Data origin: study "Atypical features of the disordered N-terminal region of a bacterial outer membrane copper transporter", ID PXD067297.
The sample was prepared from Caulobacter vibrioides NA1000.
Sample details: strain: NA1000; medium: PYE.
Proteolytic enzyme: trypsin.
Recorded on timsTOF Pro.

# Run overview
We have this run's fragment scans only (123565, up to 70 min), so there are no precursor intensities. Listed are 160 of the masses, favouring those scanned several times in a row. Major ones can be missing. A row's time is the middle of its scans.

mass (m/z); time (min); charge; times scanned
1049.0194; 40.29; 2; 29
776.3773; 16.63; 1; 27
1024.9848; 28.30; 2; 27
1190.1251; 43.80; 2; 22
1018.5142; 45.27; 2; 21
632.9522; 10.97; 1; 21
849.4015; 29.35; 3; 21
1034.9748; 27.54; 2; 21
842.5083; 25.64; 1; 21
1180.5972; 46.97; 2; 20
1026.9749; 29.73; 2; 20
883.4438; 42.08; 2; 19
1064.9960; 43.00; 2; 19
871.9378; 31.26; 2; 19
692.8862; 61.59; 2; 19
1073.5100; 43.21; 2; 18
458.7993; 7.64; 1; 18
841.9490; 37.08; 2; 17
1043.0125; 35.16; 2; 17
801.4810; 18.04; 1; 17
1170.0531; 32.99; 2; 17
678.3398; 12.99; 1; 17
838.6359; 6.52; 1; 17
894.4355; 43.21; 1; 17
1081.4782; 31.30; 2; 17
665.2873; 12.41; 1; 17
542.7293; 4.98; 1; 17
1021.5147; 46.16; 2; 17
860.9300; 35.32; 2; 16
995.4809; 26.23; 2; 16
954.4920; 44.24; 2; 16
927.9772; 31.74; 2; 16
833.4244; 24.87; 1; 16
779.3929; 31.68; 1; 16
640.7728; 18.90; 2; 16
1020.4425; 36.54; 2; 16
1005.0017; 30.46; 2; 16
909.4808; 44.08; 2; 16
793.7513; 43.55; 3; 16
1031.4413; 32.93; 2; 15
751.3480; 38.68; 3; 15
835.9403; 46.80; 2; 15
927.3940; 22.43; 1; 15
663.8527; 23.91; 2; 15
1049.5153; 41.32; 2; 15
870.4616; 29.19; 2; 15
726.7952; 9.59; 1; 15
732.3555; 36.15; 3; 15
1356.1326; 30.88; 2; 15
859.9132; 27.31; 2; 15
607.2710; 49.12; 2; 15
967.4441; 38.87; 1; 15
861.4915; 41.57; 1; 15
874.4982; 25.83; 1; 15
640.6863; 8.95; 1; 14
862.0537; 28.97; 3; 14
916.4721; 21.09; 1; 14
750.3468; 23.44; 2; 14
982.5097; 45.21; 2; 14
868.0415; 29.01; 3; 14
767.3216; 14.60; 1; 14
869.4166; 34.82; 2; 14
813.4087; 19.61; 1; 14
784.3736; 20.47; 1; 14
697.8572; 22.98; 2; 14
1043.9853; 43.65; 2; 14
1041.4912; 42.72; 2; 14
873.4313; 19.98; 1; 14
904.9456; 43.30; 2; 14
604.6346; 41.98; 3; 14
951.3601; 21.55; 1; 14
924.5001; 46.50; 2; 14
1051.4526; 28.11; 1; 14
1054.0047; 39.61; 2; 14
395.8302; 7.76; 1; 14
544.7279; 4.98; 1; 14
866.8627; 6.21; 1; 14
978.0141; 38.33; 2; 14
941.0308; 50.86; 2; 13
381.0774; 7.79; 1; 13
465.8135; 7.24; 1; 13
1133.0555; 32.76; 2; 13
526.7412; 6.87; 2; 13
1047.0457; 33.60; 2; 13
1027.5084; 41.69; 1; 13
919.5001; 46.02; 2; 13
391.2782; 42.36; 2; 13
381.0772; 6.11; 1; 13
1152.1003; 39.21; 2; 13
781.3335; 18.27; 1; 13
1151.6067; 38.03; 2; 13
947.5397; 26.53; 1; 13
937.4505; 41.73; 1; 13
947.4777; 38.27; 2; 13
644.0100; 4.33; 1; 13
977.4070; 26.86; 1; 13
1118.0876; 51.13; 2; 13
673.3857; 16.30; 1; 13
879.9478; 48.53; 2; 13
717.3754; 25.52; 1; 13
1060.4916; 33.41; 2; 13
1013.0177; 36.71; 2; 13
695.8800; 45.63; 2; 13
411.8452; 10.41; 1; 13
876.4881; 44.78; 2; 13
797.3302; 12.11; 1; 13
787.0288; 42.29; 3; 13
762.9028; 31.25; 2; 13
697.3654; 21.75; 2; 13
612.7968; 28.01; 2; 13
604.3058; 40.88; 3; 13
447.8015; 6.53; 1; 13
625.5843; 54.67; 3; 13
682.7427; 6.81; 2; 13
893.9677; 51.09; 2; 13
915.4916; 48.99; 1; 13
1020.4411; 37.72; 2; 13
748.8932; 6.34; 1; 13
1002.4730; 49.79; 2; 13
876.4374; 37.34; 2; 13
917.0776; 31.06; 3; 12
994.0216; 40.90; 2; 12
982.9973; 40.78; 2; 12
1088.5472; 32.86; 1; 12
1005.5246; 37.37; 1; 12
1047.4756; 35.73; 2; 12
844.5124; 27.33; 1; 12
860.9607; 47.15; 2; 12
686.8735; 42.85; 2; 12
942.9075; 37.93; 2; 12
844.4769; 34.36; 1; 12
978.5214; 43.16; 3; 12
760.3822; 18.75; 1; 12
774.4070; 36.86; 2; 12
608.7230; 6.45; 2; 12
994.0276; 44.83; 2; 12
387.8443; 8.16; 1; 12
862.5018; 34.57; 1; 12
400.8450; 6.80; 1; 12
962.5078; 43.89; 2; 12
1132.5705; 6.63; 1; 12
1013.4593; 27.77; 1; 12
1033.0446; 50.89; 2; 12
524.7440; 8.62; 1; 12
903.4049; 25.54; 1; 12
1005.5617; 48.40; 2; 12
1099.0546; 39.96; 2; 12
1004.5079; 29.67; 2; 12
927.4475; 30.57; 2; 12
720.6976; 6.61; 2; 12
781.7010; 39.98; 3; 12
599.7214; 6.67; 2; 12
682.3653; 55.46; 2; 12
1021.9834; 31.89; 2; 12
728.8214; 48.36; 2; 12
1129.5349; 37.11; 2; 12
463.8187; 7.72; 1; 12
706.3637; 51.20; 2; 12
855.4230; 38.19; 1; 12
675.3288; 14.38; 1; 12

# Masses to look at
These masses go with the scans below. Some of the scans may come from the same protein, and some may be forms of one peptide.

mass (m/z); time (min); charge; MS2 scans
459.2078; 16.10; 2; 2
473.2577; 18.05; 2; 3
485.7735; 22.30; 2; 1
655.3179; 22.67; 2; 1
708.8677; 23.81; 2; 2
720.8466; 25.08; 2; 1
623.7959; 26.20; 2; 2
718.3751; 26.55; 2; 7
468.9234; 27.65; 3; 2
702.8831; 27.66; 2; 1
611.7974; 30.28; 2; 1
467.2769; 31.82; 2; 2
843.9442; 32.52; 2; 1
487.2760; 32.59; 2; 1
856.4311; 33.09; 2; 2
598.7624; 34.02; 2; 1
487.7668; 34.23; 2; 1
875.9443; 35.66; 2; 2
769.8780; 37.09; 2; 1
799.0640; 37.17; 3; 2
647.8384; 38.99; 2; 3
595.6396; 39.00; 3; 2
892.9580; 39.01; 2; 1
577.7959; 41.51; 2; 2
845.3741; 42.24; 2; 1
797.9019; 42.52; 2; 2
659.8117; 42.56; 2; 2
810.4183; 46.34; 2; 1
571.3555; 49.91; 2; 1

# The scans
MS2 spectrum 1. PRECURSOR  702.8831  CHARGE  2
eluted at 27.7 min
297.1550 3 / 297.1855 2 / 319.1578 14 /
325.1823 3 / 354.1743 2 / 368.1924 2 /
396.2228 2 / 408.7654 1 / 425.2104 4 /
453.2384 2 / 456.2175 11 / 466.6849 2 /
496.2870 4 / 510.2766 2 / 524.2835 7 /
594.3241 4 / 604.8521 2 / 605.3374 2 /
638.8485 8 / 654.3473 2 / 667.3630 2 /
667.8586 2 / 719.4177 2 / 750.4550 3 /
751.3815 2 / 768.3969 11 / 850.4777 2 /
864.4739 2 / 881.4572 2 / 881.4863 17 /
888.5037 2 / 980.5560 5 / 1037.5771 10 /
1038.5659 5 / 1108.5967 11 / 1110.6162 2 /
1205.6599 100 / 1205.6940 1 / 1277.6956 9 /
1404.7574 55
Best hit: AGAPAGVLNVVHGDK - 0.99
Protein: methylmalonate-semialdehyde dehydrogenase (CoA acylating) (CCNA_02357, A0A0H3CA89)
Explained peaks:
ion	m/z
b4	297.1550
y3	319.1578
b5	368.1924
b6	425.2104
y4	456.2175
a7	496.2870
y10-H2O^2	510.2766
b7	524.2835
y12-H2O^2	594.3241
y13^2	638.8485
y6	654.3473
y14^2	667.3630
y14^2 iso1	667.8586
y7-NH3	751.3815
y7	768.3969
b10	850.4777
y8-NH3	864.4739
y8	881.4863
y9	980.5560
y10	1037.5771
y11	1108.5967
y12	1205.6599
precursor	1404.7574

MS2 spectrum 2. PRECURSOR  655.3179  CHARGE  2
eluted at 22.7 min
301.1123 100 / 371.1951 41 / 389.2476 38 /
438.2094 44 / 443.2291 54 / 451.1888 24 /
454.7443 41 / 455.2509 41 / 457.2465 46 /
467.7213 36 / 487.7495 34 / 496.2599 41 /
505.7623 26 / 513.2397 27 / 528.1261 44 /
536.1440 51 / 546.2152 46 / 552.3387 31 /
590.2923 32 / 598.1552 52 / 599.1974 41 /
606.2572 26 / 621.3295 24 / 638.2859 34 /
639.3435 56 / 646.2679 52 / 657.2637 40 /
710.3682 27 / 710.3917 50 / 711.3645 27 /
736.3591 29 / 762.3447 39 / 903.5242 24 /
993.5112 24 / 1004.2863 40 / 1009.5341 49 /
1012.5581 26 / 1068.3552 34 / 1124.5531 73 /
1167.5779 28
Best hit: NADPTTASYTIR - 0.90
Protein: GCN5-related N-acetyltransferase (CCNA_02154, A0A0H3C8C5)
Explained peaks:
ion	m/z
b3	301.1123
y3	389.2476
y9-H2O^2	496.2599
y5-H2O	621.3295
y5	639.3435
y6	710.3917
y9	1009.5341
y10	1124.5531

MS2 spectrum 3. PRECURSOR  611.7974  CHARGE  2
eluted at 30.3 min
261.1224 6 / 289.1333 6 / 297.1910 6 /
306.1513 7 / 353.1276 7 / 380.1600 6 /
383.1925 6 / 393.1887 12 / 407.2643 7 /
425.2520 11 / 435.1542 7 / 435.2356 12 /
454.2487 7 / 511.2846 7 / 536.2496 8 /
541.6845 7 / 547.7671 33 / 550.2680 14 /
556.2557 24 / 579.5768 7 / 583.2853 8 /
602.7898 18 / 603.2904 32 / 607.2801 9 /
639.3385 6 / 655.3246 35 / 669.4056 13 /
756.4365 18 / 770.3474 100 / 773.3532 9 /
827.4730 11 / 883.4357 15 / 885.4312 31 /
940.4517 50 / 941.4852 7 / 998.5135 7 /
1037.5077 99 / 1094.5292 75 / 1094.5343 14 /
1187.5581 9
Best hit: GAGPGIDVYSMR - 0.99
Protein: methylmalonate-semialdehyde dehydrogenase (CoA acylating) (CCNA_02357, A0A0H3CA89)
Explained peaks:
ion	m/z
y2-NH3	289.1333
internal PGID	383.1925
y3	393.1887
b6-H2O	435.2356
y10^2	547.7671
b7-H2O	550.2680
y4	556.2557
y11^2	583.2853
precursor-H2O^2	602.7898
precursor-NH3^2	603.2904
y5	655.3246
y6	770.3474
y7	883.4357
y8	940.4517
y9	1037.5077
y10	1094.5292

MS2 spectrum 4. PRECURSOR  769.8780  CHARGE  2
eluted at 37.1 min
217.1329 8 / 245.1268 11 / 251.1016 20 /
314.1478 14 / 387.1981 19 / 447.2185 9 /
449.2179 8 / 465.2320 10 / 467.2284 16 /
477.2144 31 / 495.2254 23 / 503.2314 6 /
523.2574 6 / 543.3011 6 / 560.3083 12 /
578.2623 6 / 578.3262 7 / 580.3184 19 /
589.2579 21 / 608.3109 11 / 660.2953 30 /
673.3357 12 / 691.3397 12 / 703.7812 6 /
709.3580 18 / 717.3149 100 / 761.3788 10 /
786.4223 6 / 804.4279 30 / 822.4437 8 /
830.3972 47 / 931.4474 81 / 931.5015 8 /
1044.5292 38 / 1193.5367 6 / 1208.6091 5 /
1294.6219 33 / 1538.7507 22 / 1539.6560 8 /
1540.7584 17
Best hit: MISYITIGASDPDR - 0.99
Protein: Glyoxalase family protein (CCNA_02610, A0A0H3CB31)
Explained peaks:
ion	m/z
internal SY	251.1016
y3	387.1981
internal SYIT	465.2320
a4	467.2284
b4-H2O	477.2144
b4	495.2254
a5	580.3184
y5	589.2579
b5	608.3109
y6	660.2953
b6-H2O	691.3397
b6	709.3580
y7	717.3149
b7-H2O	804.4279
b7	822.4437
y8	830.3972
y9	931.4474
y10	1044.5292
y12	1294.6219
precursor	1538.7507

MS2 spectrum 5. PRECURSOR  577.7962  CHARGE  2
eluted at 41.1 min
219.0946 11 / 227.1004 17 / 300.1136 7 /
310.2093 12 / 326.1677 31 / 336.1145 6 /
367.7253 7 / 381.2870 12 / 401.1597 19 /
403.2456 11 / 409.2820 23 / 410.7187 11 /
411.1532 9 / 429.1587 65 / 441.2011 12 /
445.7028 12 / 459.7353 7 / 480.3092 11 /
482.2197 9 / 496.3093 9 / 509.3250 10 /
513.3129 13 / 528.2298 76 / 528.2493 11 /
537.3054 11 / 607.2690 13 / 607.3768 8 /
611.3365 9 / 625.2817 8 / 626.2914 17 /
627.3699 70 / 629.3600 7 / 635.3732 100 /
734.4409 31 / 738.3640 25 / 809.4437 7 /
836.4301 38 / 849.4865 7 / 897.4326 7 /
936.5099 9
Best hit: unassigned

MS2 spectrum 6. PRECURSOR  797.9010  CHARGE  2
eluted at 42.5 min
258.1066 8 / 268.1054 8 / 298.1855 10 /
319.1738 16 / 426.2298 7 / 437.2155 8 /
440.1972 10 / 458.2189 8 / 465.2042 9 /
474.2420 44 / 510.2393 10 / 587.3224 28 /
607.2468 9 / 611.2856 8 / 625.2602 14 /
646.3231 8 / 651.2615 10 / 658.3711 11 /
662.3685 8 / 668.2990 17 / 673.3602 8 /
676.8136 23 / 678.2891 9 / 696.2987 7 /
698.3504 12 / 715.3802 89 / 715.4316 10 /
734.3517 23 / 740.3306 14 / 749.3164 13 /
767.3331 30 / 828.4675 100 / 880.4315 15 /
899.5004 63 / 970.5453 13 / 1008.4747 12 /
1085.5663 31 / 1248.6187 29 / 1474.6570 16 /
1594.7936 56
Best hit: AGAFYDAALGALGNQR - 0.99
Protein: Glyoxalase family protein (CCNA_02610, A0A0H3CB31)
Explained peaks:
ion	m/z
internal DAA	258.1066
y4	474.2420
b5	510.2393
y5	587.3224
b6-H2O	607.2468
b6	625.2602
y6	658.3711
a7	668.2990
b7-H2O	678.2891
b7	696.2987
y13^2	698.3504
y7	715.3802
b8-H2O	749.3164
b8	767.3331
y8	828.4675
b9	880.4315
y9	899.5004
y10	970.5453
b11	1008.4747
y11	1085.5663
y12	1248.6187
precursor	1594.7936

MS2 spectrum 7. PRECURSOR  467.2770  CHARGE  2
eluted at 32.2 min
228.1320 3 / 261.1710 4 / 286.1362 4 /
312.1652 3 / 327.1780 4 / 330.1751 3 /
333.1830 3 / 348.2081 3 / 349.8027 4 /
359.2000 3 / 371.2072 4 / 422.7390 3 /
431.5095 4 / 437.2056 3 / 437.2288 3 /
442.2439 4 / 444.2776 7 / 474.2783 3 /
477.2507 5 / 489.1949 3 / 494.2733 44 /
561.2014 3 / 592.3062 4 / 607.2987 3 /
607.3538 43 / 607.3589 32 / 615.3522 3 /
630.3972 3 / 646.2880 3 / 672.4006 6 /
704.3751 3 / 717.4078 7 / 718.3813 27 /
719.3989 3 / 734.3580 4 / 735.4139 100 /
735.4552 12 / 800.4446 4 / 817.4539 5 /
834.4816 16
Best hit: VVQLFATR - 0.99
Protein: TonB-dependent receptor (CCNA_01830, A0A0H3CAE7)
Explained peaks:
ion	m/z
internal VQ	228.1320
y3-NH3	330.1751
y6-H2O^2	359.2000
y4-NH3	477.2507
y4	494.2733
y5	607.3538
y6-H2O	717.4078
y6-NH3	718.3813
y6	735.4139
y7-NH3	817.4539
y7	834.4816

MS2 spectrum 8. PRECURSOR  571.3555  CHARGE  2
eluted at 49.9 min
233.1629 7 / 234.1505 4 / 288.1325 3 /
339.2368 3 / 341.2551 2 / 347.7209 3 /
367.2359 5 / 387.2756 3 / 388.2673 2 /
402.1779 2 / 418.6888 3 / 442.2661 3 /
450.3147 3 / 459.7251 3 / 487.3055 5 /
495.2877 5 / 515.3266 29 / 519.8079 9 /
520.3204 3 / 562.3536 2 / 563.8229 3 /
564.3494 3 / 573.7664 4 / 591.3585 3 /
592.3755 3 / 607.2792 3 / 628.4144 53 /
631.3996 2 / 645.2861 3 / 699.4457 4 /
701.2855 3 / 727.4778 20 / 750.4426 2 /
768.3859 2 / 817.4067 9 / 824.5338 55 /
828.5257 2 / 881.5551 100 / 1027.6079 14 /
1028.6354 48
Best hit: IFGPVLQIVR - 0.99
Protein: methylmalonate-semialdehyde dehydrogenase (CoA acylating) (CCNA_02357, A0A0H3CA89)
Explained peaks:
ion	m/z
a2	233.1629
internal GPVL	367.2359
y3	387.2756
y4	515.3266
precursor-H2O^2	562.3536
y5	628.4144
y6	727.4778
y7	824.5338
y8	881.5551
y9	1028.6354

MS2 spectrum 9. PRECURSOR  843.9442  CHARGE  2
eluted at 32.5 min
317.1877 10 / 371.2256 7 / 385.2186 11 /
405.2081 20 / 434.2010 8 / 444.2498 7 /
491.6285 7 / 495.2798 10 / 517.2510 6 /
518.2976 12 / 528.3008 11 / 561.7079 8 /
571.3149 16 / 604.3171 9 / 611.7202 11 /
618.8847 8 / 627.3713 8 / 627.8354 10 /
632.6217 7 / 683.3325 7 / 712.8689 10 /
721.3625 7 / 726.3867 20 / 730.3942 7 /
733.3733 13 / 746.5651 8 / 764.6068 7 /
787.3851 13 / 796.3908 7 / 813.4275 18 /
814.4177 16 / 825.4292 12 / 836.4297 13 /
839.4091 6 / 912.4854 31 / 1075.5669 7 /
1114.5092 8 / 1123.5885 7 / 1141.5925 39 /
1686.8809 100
Best hit: LDGFITQVSAGVNHTK - 0.90
Protein: TonB-dependent receptor (CCNA_01830, A0A0H3CAE7)
Explained peaks:
ion	m/z
y3	385.2186
y12^2	627.8354
y7	726.3867
y8-NH3	796.3908
y9	912.4854
y11-H2O	1123.5885
y11	1141.5925
precursor	1686.8809

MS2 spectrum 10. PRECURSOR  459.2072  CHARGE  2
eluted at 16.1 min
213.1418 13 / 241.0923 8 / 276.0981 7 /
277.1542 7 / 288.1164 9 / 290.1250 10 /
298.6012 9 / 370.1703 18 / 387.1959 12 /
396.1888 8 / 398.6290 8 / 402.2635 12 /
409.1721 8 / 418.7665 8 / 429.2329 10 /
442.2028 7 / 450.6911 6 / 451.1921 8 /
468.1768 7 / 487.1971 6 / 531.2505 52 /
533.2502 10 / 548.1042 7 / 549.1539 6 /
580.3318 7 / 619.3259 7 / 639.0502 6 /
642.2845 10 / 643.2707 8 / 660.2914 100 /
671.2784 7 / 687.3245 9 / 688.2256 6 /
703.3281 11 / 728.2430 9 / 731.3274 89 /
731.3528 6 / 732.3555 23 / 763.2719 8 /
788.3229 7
Best hit: WAEGSPDR - 0.99
Protein: Methionine--tRNA ligase (metG, B8H5U4)
Explained peaks:
ion	m/z
y3-NH3	370.1703
y3	387.1959
precursor-NH3^2	450.6911
y5	531.2505
y6-H2O	642.2845
y6-NH3	643.2707
y6	660.2914
y7	731.3274

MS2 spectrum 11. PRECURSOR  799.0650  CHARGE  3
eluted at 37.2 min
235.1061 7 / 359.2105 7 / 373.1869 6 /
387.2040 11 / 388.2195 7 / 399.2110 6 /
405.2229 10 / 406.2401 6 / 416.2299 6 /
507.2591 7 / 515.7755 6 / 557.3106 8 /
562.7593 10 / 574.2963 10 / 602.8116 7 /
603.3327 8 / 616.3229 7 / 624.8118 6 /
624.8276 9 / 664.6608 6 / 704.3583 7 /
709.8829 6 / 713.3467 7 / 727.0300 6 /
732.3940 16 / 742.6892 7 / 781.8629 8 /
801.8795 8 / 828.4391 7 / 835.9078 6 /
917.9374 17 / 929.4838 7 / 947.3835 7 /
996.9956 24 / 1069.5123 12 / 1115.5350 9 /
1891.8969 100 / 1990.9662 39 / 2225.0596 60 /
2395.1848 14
Best hit: AVSFVGSSDIAHYVYQTGTAHGK - 0.60
Protein: methylmalonate-semialdehyde dehydrogenase (CoA acylating) (CCNA_02357, A0A0H3CA89), if the peptide is right
Explained peaks:
ion	m/z
internal SF	235.1061
b4-H2O	387.2040
y20^3	713.3467
y17^2	917.9374
y20^2	1069.5123
y18	1891.8969
y19	1990.9662
y21	2225.0596

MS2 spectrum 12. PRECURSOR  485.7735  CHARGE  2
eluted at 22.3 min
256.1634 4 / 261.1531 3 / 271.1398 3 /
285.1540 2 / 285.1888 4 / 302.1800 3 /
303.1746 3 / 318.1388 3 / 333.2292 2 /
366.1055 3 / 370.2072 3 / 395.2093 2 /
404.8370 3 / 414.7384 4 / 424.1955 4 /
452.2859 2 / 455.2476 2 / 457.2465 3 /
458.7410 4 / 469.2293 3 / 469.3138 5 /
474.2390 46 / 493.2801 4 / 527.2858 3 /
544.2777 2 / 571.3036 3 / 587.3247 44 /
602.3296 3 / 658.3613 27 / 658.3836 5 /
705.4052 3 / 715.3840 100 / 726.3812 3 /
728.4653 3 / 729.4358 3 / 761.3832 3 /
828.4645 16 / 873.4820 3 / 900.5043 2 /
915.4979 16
Compared with scan 6, this peptide measures about 624.25 Da lighter. The peaks in common include that scan's y4, y5, y6, y7 and y8.
Best hit: AALGALGNQR - 0.99
Protein: Glyoxalase family protein (CCNA_02610, A0A0H3CB31)
Explained peaks:
ion	m/z
b3	256.1634
internal LGN	285.1540
y2	303.1746
y8^2	414.7384
y4	474.2390
y5	587.3247
y6	658.3613
y7	715.3840
y8	828.4645

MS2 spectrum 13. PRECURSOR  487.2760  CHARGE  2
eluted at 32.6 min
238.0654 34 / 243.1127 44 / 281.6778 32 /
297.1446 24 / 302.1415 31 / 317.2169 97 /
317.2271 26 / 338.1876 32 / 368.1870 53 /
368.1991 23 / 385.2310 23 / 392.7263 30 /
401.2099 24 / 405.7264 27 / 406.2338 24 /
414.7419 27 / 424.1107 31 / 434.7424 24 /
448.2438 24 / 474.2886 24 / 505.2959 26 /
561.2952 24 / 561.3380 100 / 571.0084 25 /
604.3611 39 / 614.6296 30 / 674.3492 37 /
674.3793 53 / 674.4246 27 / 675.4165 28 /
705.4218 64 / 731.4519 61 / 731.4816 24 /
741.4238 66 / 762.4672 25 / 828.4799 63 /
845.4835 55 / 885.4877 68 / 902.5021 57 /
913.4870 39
Best hit: AGNGIMIGLK - 0.99
Protein: Glyoxalase family protein (CCNA_02610, A0A0H3CB31)
Explained peaks:
ion	m/z
b3	243.1127
y3	317.2169
y8-NH3^2	414.7419
y5	561.3380
y6	674.4246
y7	731.4519
y8-NH3	828.4799
y8	845.4835
y9-NH3	885.4877
y9	902.5021

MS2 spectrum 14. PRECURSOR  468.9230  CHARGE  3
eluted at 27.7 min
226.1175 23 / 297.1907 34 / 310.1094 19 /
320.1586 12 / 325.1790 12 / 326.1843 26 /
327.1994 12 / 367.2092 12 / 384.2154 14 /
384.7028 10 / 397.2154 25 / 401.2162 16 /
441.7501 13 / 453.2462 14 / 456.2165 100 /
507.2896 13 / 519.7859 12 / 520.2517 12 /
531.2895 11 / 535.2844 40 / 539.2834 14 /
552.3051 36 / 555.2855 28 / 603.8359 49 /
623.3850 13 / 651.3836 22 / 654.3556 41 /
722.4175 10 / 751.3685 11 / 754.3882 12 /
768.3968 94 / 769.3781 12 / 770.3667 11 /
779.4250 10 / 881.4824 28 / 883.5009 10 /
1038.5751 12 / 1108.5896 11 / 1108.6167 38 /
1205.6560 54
The same neutral mass as scan 1, in a different charge state and at about the same time. Recurring here: scan 1's y4, y6, y7, y8, y11 and y12.
Best hit: AGAPAGVLNVVHGDK - 0.99
Protein: methylmalonate-semialdehyde dehydrogenase (CoA acylating) (CCNA_02357, A0A0H3CA89)
Explained peaks:
ion	m/z
internal GAP	226.1175
internal VLN	327.1994
y7^2	384.7028
y4	456.2165
b12-NH3^2	535.2844
y5	555.2855
y6	654.3556
y7-NH3	751.3685
y7	768.3968
y8	881.4824
y11	1108.6167
y12	1205.6560

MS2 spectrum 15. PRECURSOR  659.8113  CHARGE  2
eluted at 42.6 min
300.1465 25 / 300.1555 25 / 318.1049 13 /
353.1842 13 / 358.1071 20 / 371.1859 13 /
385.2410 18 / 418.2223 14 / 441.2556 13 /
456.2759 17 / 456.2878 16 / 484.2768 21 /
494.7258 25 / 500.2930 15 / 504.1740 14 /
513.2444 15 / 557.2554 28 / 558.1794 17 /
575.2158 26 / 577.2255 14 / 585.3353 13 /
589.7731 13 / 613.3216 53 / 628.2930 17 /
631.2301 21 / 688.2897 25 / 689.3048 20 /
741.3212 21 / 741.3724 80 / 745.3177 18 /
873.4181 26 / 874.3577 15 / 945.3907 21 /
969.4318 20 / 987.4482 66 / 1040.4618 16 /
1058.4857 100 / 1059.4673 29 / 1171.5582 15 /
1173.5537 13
Best hit: LADLAEQMDAIE - 0.99
Protein: Methionine--tRNA ligase (metG, B8H5U4)
Explained peaks:
ion	m/z
b3	300.1555
b5	484.2768
internal EQMD	504.1740
b6	613.3216
y6-H2O	688.2897
b7	741.3724
b9-H2O	969.4318
b9	987.4482
b10-H2O	1040.4618
b10	1058.4857
b11	1171.5582

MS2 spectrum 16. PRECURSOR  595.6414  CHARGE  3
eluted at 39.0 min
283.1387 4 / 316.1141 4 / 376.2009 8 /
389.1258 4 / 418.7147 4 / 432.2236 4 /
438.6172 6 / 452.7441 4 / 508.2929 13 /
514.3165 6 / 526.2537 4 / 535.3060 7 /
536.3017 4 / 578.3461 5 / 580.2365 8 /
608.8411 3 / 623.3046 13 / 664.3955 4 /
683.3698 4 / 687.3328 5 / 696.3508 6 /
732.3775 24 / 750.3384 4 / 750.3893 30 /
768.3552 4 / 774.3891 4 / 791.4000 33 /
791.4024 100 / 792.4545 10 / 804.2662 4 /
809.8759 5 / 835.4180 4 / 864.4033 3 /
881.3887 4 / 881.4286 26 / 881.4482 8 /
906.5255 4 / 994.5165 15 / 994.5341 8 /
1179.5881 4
Best hit: HLGNLAGSMLPADVYAR - 0.90
Protein: Methionine--tRNA ligase (metG, B8H5U4)
Explained peaks:
ion	m/z
y8^2	452.7441
y4	508.2929
b5	535.3060
y5	623.3046
b8-H2O	732.3775
b8	750.3893
y7-NH3	774.3891
y7	791.4024
b9-NH3	864.4033
b9	881.4286
b10	994.5165
y11	1179.5881

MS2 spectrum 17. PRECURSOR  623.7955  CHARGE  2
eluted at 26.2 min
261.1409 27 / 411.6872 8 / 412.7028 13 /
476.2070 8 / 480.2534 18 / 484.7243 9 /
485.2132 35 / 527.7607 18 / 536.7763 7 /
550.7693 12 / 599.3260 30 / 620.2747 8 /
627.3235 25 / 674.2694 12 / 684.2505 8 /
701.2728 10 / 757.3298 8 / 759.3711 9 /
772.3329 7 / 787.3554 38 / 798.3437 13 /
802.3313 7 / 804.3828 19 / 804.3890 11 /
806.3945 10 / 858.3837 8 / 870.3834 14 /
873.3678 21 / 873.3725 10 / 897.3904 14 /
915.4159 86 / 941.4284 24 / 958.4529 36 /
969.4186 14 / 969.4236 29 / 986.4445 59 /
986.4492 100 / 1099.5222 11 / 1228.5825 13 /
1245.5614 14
Best hit: LTQHFC[Carbamidomethyl]QALE - 0.99
Protein: Methionine--tRNA ligase (metG, B8H5U4)
Explained peaks:
ion	m/z
y2	261.1409
b4	480.2534
b8-H2O^2	484.7243
b8-NH3^2	485.2132
a5	599.3260
y5	620.2747
b5	627.3235
b6	787.3554
b7-H2O	897.3904
b7	915.4159
a8	958.4529
b8-NH3	969.4236
b8	986.4492
b9	1099.5222

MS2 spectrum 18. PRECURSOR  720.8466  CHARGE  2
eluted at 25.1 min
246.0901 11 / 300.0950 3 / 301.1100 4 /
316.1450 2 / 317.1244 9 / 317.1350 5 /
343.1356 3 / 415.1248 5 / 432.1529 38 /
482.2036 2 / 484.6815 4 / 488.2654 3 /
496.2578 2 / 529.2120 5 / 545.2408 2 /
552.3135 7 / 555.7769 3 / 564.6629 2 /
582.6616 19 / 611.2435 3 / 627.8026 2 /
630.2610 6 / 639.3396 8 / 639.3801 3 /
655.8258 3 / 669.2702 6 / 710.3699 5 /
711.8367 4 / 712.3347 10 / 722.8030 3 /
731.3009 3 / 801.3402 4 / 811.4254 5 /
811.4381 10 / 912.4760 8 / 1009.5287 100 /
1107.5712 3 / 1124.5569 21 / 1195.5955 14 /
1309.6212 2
Against scan 2, this peptide measures about 131.06 Da heavier. Shared peaks include that scan's y5, y9 and y10.
Best hit: MNADPTTASYTIR - 0.99
Protein: GCN5-related N-acetyltransferase (CCNA_02154, A0A0H3C8C5)
Explained peaks:
ion	m/z
b2	246.0901
b3	317.1244
b4-NH3	415.1248
b4	432.1529
y9-H2O^2	496.2578
b5	529.2120
y4	552.3135
b6	630.2610
y5	639.3396
y6	710.3699
precursor-H2O^2	711.8367
precursor-NH3^2	712.3347
b7	731.3009
y7	811.4254
y8	912.4760
y9	1009.5287
y10	1124.5569
y11	1195.5955
y12	1309.6212

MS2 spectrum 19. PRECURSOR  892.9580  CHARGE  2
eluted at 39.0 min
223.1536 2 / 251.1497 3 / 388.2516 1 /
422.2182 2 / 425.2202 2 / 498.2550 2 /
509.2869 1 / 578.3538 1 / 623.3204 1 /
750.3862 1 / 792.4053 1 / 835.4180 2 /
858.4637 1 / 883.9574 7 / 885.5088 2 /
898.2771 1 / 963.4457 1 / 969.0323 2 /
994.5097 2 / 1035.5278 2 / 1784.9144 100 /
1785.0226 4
Best hit: HLGNLAGSMLPADVYAR - 0.90
Protein: Methionine--tRNA ligase (metG, B8H5U4)
Explained peaks:
ion	m/z
a2	223.1536
b2	251.1497
b4	422.2182
y5	623.3204
b8	750.3862
precursor-H2O^2	883.9574
b10	994.5097
y9	1035.5278
precursor	1784.9144

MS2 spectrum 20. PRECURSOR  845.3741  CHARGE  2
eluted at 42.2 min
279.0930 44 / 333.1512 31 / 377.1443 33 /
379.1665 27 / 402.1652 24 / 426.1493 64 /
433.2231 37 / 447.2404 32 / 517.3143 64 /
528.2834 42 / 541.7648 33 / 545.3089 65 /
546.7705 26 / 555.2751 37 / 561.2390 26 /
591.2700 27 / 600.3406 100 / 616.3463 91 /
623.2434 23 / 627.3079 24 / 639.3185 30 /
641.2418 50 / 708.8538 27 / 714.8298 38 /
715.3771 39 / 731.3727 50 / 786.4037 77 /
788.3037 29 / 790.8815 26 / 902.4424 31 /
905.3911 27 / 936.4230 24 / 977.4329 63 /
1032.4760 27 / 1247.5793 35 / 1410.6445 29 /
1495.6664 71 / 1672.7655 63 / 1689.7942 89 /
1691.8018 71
Best hit: IGFQVADNGFSQYDE - 0.90
Protein: TonB-dependent receptor (CCNA_01830, A0A0H3CAE7)
Explained peaks:
ion	m/z
y3	426.1493
a5	517.3143
b5-NH3	528.2834
b5	545.3089
b6	616.3463
y5	641.2418
b7	731.3727
y6	788.3037
b9	902.4424
b10-NH3	1032.4760
b12-NH3	1247.5793
b13-NH3	1410.6445

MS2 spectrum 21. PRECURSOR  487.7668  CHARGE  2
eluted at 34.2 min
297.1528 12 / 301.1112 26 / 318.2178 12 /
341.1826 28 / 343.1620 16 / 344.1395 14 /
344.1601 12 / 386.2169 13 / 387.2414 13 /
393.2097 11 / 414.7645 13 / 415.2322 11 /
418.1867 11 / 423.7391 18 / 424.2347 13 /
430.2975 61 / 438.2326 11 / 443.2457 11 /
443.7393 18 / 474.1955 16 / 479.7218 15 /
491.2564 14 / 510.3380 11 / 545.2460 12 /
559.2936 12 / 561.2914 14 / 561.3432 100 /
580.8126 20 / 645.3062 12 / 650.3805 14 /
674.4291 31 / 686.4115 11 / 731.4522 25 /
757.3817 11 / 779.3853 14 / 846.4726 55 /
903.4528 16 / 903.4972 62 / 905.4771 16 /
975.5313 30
Relative to scan 13, the neutral mass is about 0.98 Da heavier. The peaks in common include scan 13's y5, y6 and y7. Shifted by that mass: that scan's y8 to 846.4726, y9 to 903.4972.
Best hit: AGN[Deamidated]GIMIGLK - 0.99
Protein: Glyoxalase family protein (CCNA_02610, A0A0H3CB31)
Explained peaks:
ion	m/z
b4	301.1112
internal GN[Deamidated]GI	343.1620
y8-NH3^2	415.2322
y8^2	423.7391
y4	430.2975
y9-NH3^2	443.7393
b6	545.2460
y5	561.3432
y6	674.4291
y7	731.4522
y8	846.4726
y9	903.4972

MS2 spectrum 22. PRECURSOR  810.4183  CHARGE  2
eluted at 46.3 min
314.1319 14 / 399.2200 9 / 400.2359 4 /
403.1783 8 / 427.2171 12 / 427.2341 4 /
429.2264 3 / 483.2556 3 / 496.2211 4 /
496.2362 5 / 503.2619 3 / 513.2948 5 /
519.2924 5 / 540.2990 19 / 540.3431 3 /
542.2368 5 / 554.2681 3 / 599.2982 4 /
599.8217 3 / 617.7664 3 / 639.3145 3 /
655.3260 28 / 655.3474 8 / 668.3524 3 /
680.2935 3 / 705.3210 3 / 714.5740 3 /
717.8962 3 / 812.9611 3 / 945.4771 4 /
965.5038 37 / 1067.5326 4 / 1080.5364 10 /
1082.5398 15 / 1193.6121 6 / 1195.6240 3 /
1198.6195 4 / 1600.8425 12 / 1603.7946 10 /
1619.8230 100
Best hit: PTDLIDPYSVISGSR - 0.90
Protein: Methionine--tRNA ligase (metG, B8H5U4)
Explained peaks:
ion	m/z
b3	314.1319
a4	399.2200
b4	427.2171
y9^2	483.2556
y5	519.2924
b5	540.2990
b6	655.3260
y9	965.5038
y10	1080.5364
y11	1193.6121
precursor	1619.8230

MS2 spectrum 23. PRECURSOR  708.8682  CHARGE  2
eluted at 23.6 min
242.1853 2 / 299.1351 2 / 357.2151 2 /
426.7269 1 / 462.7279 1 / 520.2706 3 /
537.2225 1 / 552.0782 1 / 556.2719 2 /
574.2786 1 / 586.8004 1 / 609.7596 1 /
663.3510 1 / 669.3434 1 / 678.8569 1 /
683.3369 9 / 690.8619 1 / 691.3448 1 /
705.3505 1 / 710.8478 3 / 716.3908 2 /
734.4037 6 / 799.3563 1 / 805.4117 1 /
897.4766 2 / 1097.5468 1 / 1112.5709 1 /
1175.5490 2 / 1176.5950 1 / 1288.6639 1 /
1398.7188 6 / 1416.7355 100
Best hit: KLDTYIYSQTGK - 0.99
Protein: TonB-dependent receptor (CCNA_01830, A0A0H3CAE7)
Explained peaks:
ion	m/z
b2	242.1853
b3	357.2151
y5	520.2706
y6	683.3369
b6-H2O	716.3908
b6	734.4037
b7	897.4766
b9	1112.5709
y10	1175.5490
y11	1288.6639
precursor	1416.7355

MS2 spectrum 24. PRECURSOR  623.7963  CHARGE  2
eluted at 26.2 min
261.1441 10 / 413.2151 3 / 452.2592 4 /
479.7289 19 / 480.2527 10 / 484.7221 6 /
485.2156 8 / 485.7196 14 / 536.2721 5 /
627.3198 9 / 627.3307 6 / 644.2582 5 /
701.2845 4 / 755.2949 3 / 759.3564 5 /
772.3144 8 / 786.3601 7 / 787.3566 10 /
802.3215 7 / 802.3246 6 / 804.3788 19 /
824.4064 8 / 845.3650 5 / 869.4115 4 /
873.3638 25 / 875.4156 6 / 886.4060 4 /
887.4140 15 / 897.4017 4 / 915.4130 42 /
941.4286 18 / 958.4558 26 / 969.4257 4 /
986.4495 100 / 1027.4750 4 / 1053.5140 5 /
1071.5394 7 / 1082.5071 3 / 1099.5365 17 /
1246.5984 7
Same precursor as scan 17 and at about the same time. The peaks in common include scan 17's b4, b5, b6, b7, b8, b9 and y2.
Best hit: LTQHFC[Carbamidomethyl]QALE - 0.99
Protein: Methionine--tRNA ligase (metG, B8H5U4)
Explained peaks:
ion	m/z
y2	261.1441
a4	452.2592
b4	480.2527
b8-H2O^2	484.7221
b8-NH3^2	485.2156
b5	627.3198
a6	759.3564
b6	787.3566
a7	887.4140
b7-H2O	897.4017
b7	915.4130
a8	958.4558
b8-NH3	969.4257
b8	986.4495
a9	1071.5394
b9-NH3	1082.5071
b9	1099.5365

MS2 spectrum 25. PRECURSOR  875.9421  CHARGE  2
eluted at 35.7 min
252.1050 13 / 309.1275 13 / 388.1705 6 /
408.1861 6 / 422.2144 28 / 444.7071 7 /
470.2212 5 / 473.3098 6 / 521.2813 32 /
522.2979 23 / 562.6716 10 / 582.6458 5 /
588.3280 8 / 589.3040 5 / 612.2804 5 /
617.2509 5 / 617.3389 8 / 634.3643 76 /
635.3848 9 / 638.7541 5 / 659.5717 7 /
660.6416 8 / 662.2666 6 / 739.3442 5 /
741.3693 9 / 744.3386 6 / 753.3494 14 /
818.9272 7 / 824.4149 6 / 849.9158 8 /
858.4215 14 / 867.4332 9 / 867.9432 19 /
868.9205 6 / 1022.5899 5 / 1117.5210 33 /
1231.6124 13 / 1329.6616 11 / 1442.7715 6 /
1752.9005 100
Best hit: NHGIVLPDADMDQVVK - 0.99
Protein: methylmalonate-semialdehyde dehydrogenase (CoA acylating) (CCNA_02357, A0A0H3CA89)
Explained peaks:
ion	m/z
b2	252.1050
b3	309.1275
b4	422.2144
y8-NH3^2	444.7071
y4	473.3098
b5	521.2813
y5	588.3280
b6-NH3	617.3389
b6	634.3643
b14-H2O^2	744.3386
b14^2	753.3494
y15^2	818.9272
precursor-NH3^2	867.4332
y10	1117.5210
y12	1329.6616
y13	1442.7715

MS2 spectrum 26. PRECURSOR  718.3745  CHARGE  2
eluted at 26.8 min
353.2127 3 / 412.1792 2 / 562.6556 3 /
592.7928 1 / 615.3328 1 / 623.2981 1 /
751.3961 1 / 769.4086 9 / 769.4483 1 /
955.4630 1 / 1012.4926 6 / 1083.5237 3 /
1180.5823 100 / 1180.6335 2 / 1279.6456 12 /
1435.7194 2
Best hit: GVVPAGGEPGPLEEK - 0.99
Protein: Methionine--tRNA ligase (metG, B8H5U4)
Explained peaks:
ion	m/z
b4	353.2127
internal PAGGE	412.1792
y5	615.3328
internal PGPLEE	623.2981
y7-H2O	751.3961
y7	769.4086
y9	955.4630
y10	1012.4926
y11	1083.5237
y12	1180.5823
y13	1279.6456

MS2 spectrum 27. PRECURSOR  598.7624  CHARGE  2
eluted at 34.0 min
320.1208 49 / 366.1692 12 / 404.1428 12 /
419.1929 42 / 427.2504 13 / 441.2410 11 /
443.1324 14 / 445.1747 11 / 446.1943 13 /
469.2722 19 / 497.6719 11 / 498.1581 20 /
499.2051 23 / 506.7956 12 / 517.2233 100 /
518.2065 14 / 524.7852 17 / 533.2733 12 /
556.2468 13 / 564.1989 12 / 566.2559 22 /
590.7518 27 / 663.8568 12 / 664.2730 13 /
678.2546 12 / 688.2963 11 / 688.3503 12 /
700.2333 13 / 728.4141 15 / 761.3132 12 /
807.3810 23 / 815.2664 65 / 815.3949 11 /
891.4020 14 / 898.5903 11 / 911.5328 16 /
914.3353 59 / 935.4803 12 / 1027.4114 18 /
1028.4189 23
Best hit: FGDVFNPNTGE - 0.99
Protein: methylmalonate-semialdehyde dehydrogenase (CoA acylating) (CCNA_02357, A0A0H3CA89)
Explained peaks:
ion	m/z
b3	320.1208
b4	419.1929
y5-H2O	499.2051
y5	517.2233
b5	566.2559
y7-NH3	761.3132
b8	891.4020

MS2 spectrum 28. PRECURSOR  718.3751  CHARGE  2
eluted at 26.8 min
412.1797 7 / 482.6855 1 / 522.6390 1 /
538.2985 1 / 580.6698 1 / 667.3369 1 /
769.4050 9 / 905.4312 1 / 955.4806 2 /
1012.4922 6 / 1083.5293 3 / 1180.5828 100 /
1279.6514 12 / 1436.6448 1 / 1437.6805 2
Same precursor as scan 26 and at about the same time. The peaks in common include scan 26's y7, y10, y11, y12 and y13.
Best hit: GVVPAGGEPGPLEEK - 0.99
Protein: Methionine--tRNA ligase (metG, B8H5U4)
Explained peaks:
ion	m/z
internal PAGGE	412.1797
b7	538.2985
b8	667.3369
y7	769.4050
y10	1012.4922
y11	1083.5293
y12	1180.5828
y13	1279.6514

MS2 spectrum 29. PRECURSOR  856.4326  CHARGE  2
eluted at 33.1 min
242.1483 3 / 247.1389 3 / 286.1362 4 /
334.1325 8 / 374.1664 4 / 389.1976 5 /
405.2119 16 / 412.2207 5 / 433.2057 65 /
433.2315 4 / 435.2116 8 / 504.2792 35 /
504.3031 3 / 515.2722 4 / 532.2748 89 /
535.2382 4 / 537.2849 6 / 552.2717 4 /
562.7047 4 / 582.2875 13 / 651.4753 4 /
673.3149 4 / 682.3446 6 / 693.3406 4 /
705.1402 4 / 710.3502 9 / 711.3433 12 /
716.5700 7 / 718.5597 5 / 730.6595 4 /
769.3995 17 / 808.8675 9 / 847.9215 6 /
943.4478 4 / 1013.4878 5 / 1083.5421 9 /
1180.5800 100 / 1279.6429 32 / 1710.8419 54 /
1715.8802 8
Relative to scan 28, the neutral mass is about 276.12 Da heavier. Shared peaks include that scan's y7, y12 and y13. Moved by the same mass: scan 28's b8 to 943.4478 (b10 here).
Best hit: FEGVVPAGGEPGPLEEK - 0.90
Protein: Methionine--tRNA ligase (metG, B8H5U4)
Explained peaks:
ion	m/z
internal EGV	286.1362
a4	405.2119
b4	433.2057
a5	504.2792
b5	532.2748
y7	769.3995
precursor-NH3^2	847.9215
b10	943.4478
y12	1180.5800
y13	1279.6429

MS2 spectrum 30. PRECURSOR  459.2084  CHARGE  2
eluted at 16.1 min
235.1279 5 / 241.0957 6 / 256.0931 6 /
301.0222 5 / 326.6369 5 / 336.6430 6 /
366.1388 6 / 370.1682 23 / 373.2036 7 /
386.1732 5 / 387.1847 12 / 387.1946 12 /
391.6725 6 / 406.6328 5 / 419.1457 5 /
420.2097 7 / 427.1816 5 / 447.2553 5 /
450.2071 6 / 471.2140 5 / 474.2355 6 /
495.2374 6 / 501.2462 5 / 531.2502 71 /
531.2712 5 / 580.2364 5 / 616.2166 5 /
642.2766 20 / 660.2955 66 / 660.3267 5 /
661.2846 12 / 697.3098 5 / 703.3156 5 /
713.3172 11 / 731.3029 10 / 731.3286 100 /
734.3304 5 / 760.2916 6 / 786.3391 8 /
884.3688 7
The same precursor as scan 10 and at about the same time. Recurring here: scan 10's y3, y5, y6 and y7.
Best hit: WAEGSPDR - 0.99
Protein: Methionine--tRNA ligase (metG, B8H5U4)
Explained peaks:
ion	m/z
y3-NH3	370.1682
y3	387.1946
precursor-H2O^2	450.2071
y4	474.2355
y5	531.2502
y6-H2O	642.2766
y6	660.2955
y7-H2O	713.3172
y7	731.3286

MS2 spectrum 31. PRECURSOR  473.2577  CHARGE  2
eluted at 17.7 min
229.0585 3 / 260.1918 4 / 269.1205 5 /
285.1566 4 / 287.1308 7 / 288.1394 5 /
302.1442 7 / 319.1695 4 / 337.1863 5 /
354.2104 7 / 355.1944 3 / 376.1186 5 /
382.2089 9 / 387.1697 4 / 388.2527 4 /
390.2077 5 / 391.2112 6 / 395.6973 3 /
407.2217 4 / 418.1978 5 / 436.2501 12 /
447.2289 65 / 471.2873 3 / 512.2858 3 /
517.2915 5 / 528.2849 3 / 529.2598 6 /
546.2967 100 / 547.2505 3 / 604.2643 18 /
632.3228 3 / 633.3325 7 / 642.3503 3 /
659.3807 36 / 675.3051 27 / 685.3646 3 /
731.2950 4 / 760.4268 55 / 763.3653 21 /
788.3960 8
Best hit: GQTLVGASGR - 0.99
Protein: methylmalonate-semialdehyde dehydrogenase (CoA acylating) (CCNA_02357, A0A0H3CA89)
Explained peaks:
ion	m/z
b3-H2O	269.1205
b3	287.1308
y3-NH3	302.1442
y3	319.1695
b4-H2O	382.2089
y4	390.2077
y5	447.2289
y6-H2O	528.2849
y6	546.2967
y7-NH3	642.3503
y7	659.3807
y8	760.4268

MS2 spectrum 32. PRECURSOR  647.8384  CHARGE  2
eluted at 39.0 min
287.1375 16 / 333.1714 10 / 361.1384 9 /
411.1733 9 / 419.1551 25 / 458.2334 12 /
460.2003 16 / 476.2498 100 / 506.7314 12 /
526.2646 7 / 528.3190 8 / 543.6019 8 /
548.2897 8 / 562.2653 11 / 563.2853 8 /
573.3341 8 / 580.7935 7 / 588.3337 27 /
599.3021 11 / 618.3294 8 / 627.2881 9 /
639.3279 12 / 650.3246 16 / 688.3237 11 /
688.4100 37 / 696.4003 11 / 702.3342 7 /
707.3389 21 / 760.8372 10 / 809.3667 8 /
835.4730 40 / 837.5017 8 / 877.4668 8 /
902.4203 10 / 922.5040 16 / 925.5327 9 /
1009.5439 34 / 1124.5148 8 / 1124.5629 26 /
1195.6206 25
Best hit: VADSSFVIPTMK - 0.99
Protein: methylmalonate-semialdehyde dehydrogenase (CoA acylating) (CCNA_02357, A0A0H3CA89)
Explained peaks:
ion	m/z
b5	460.2003
y4	476.2498
precursor-NH3^2	639.3279
b7-H2O	688.3237
y6	688.4100
y7	835.4730
y8	922.5040
y9	1009.5439
y10	1124.5629
y11	1195.6206

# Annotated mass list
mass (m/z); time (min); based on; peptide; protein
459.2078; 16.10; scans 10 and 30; WAEGSPDR; metG
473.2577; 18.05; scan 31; GQTLVGASGR; methylmalonate-semialdehyde dehydrogenase (CoA acylating) (A0A0H3CA89)
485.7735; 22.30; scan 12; AALGALGNQR; Glyoxalase family protein (A0A0H3CB31)
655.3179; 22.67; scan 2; NADPTTASYTIR; GCN5-related N-acetyltransferase (A0A0H3C8C5)
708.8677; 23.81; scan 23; KLDTYIYSQTGK; TonB-dependent receptor (A0A0H3CAE7)
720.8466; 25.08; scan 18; MNADPTTASYTIR; GCN5-related N-acetyltransferase (A0A0H3C8C5)
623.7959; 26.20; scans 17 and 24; LTQHFC[Carbamidomethyl]QALE; metG
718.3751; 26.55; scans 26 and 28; GVVPAGGEPGPLEEK; metG
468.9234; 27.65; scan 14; AGAPAGVLNVVHGDK; methylmalonate-semialdehyde dehydrogenase (CoA acylating) (A0A0H3CA89)
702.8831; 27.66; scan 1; AGAPAGVLNVVHGDK; methylmalonate-semialdehyde dehydrogenase (CoA acylating) (A0A0H3CA89)
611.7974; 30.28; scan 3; GAGPGIDVYSMR; methylmalonate-semialdehyde dehydrogenase (CoA acylating) (A0A0H3CA89)
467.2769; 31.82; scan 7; VVQLFATR; TonB-dependent receptor (A0A0H3CAE7)
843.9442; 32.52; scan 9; LDGFITQVSAGVNHTK; TonB-dependent receptor (A0A0H3CAE7)
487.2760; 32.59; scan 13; AGNGIMIGLK; Glyoxalase family protein (A0A0H3CB31)
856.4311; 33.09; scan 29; FEGVVPAGGEPGPLEEK; metG
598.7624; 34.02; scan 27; FGDVFNPNTGE; methylmalonate-semialdehyde dehydrogenase (CoA acylating) (A0A0H3CA89)
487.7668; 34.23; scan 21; AGN[Deamidated]GIMIGLK; Glyoxalase family protein (A0A0H3CB31)
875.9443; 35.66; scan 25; NHGIVLPDADMDQVVK; methylmalonate-semialdehyde dehydrogenase (CoA acylating) (A0A0H3CA89)
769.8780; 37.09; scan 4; MISYITIGASDPDR; Glyoxalase family protein (A0A0H3CB31)
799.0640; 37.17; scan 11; AVSFVGSSDIAHYVYQTGTAHGK (uncertain); methylmalonate-semialdehyde dehydrogenase (CoA acylating) (A0A0H3CA89), if the peptide is right
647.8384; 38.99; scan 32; VADSSFVIPTMK; methylmalonate-semialdehyde dehydrogenase (CoA acylating) (A0A0H3CA89)
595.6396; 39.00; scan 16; HLGNLAGSMLPADVYAR; metG
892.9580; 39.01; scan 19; HLGNLAGSMLPADVYAR; metG
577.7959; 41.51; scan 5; unknown; -
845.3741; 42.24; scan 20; IGFQVADNGFSQYDE; TonB-dependent receptor (A0A0H3CAE7)
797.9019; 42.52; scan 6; AGAFYDAALGALGNQR; Glyoxalase family protein (A0A0H3CB31)
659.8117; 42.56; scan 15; LADLAEQMDAIE; metG
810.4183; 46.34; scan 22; PTDLIDPYSVISGSR; metG
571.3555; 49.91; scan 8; IFGPVLQIVR; methylmalonate-semialdehyde dehydrogenase (CoA acylating) (A0A0H3CA89)

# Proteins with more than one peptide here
- Scans 1, 3, 8, 14, 25, 27, 31 and 32: 7 peptides of methylmalonate-semialdehyde dehydrogenase (CoA acylating) (CCNA_02357, A0A0H3CA89). These scans cover residues 10-30, 126-137, 192-206, 252-267, 384-393 and 487-498 of its 498 residues. Scan 11 may belong here too.
- Scans 2 and 18: 2 peptides of GCN5-related N-acetyltransferase (CCNA_02154, A0A0H3C8C5). These scans cover residues 1-13 of its 178 residues.
- Scans 4, 6, 12, 13 and 21: 4 peptides of Glyoxalase family protein (CCNA_02610, A0A0H3CB31). These scans cover residues 1-30 and 62-71 of its 125 residues.
- Scans 7, 9, 20 and 23: 4 peptides of TonB-dependent receptor (CCNA_01830, A0A0H3CAE7). These scans cover residues 428-442, 489-504, 735-746 and 867-874 of its 953 residues.
- Scans 10, 15, 16, 17, 19, 22, 24, 26, 28, 29 and 30: 7 peptides of Methionine--tRNA ligase (metG, B8H5U4). These scans cover residues 18-34, 103-112, 165-179, 273-280, 413-429 and 438-449 of its 569 residues.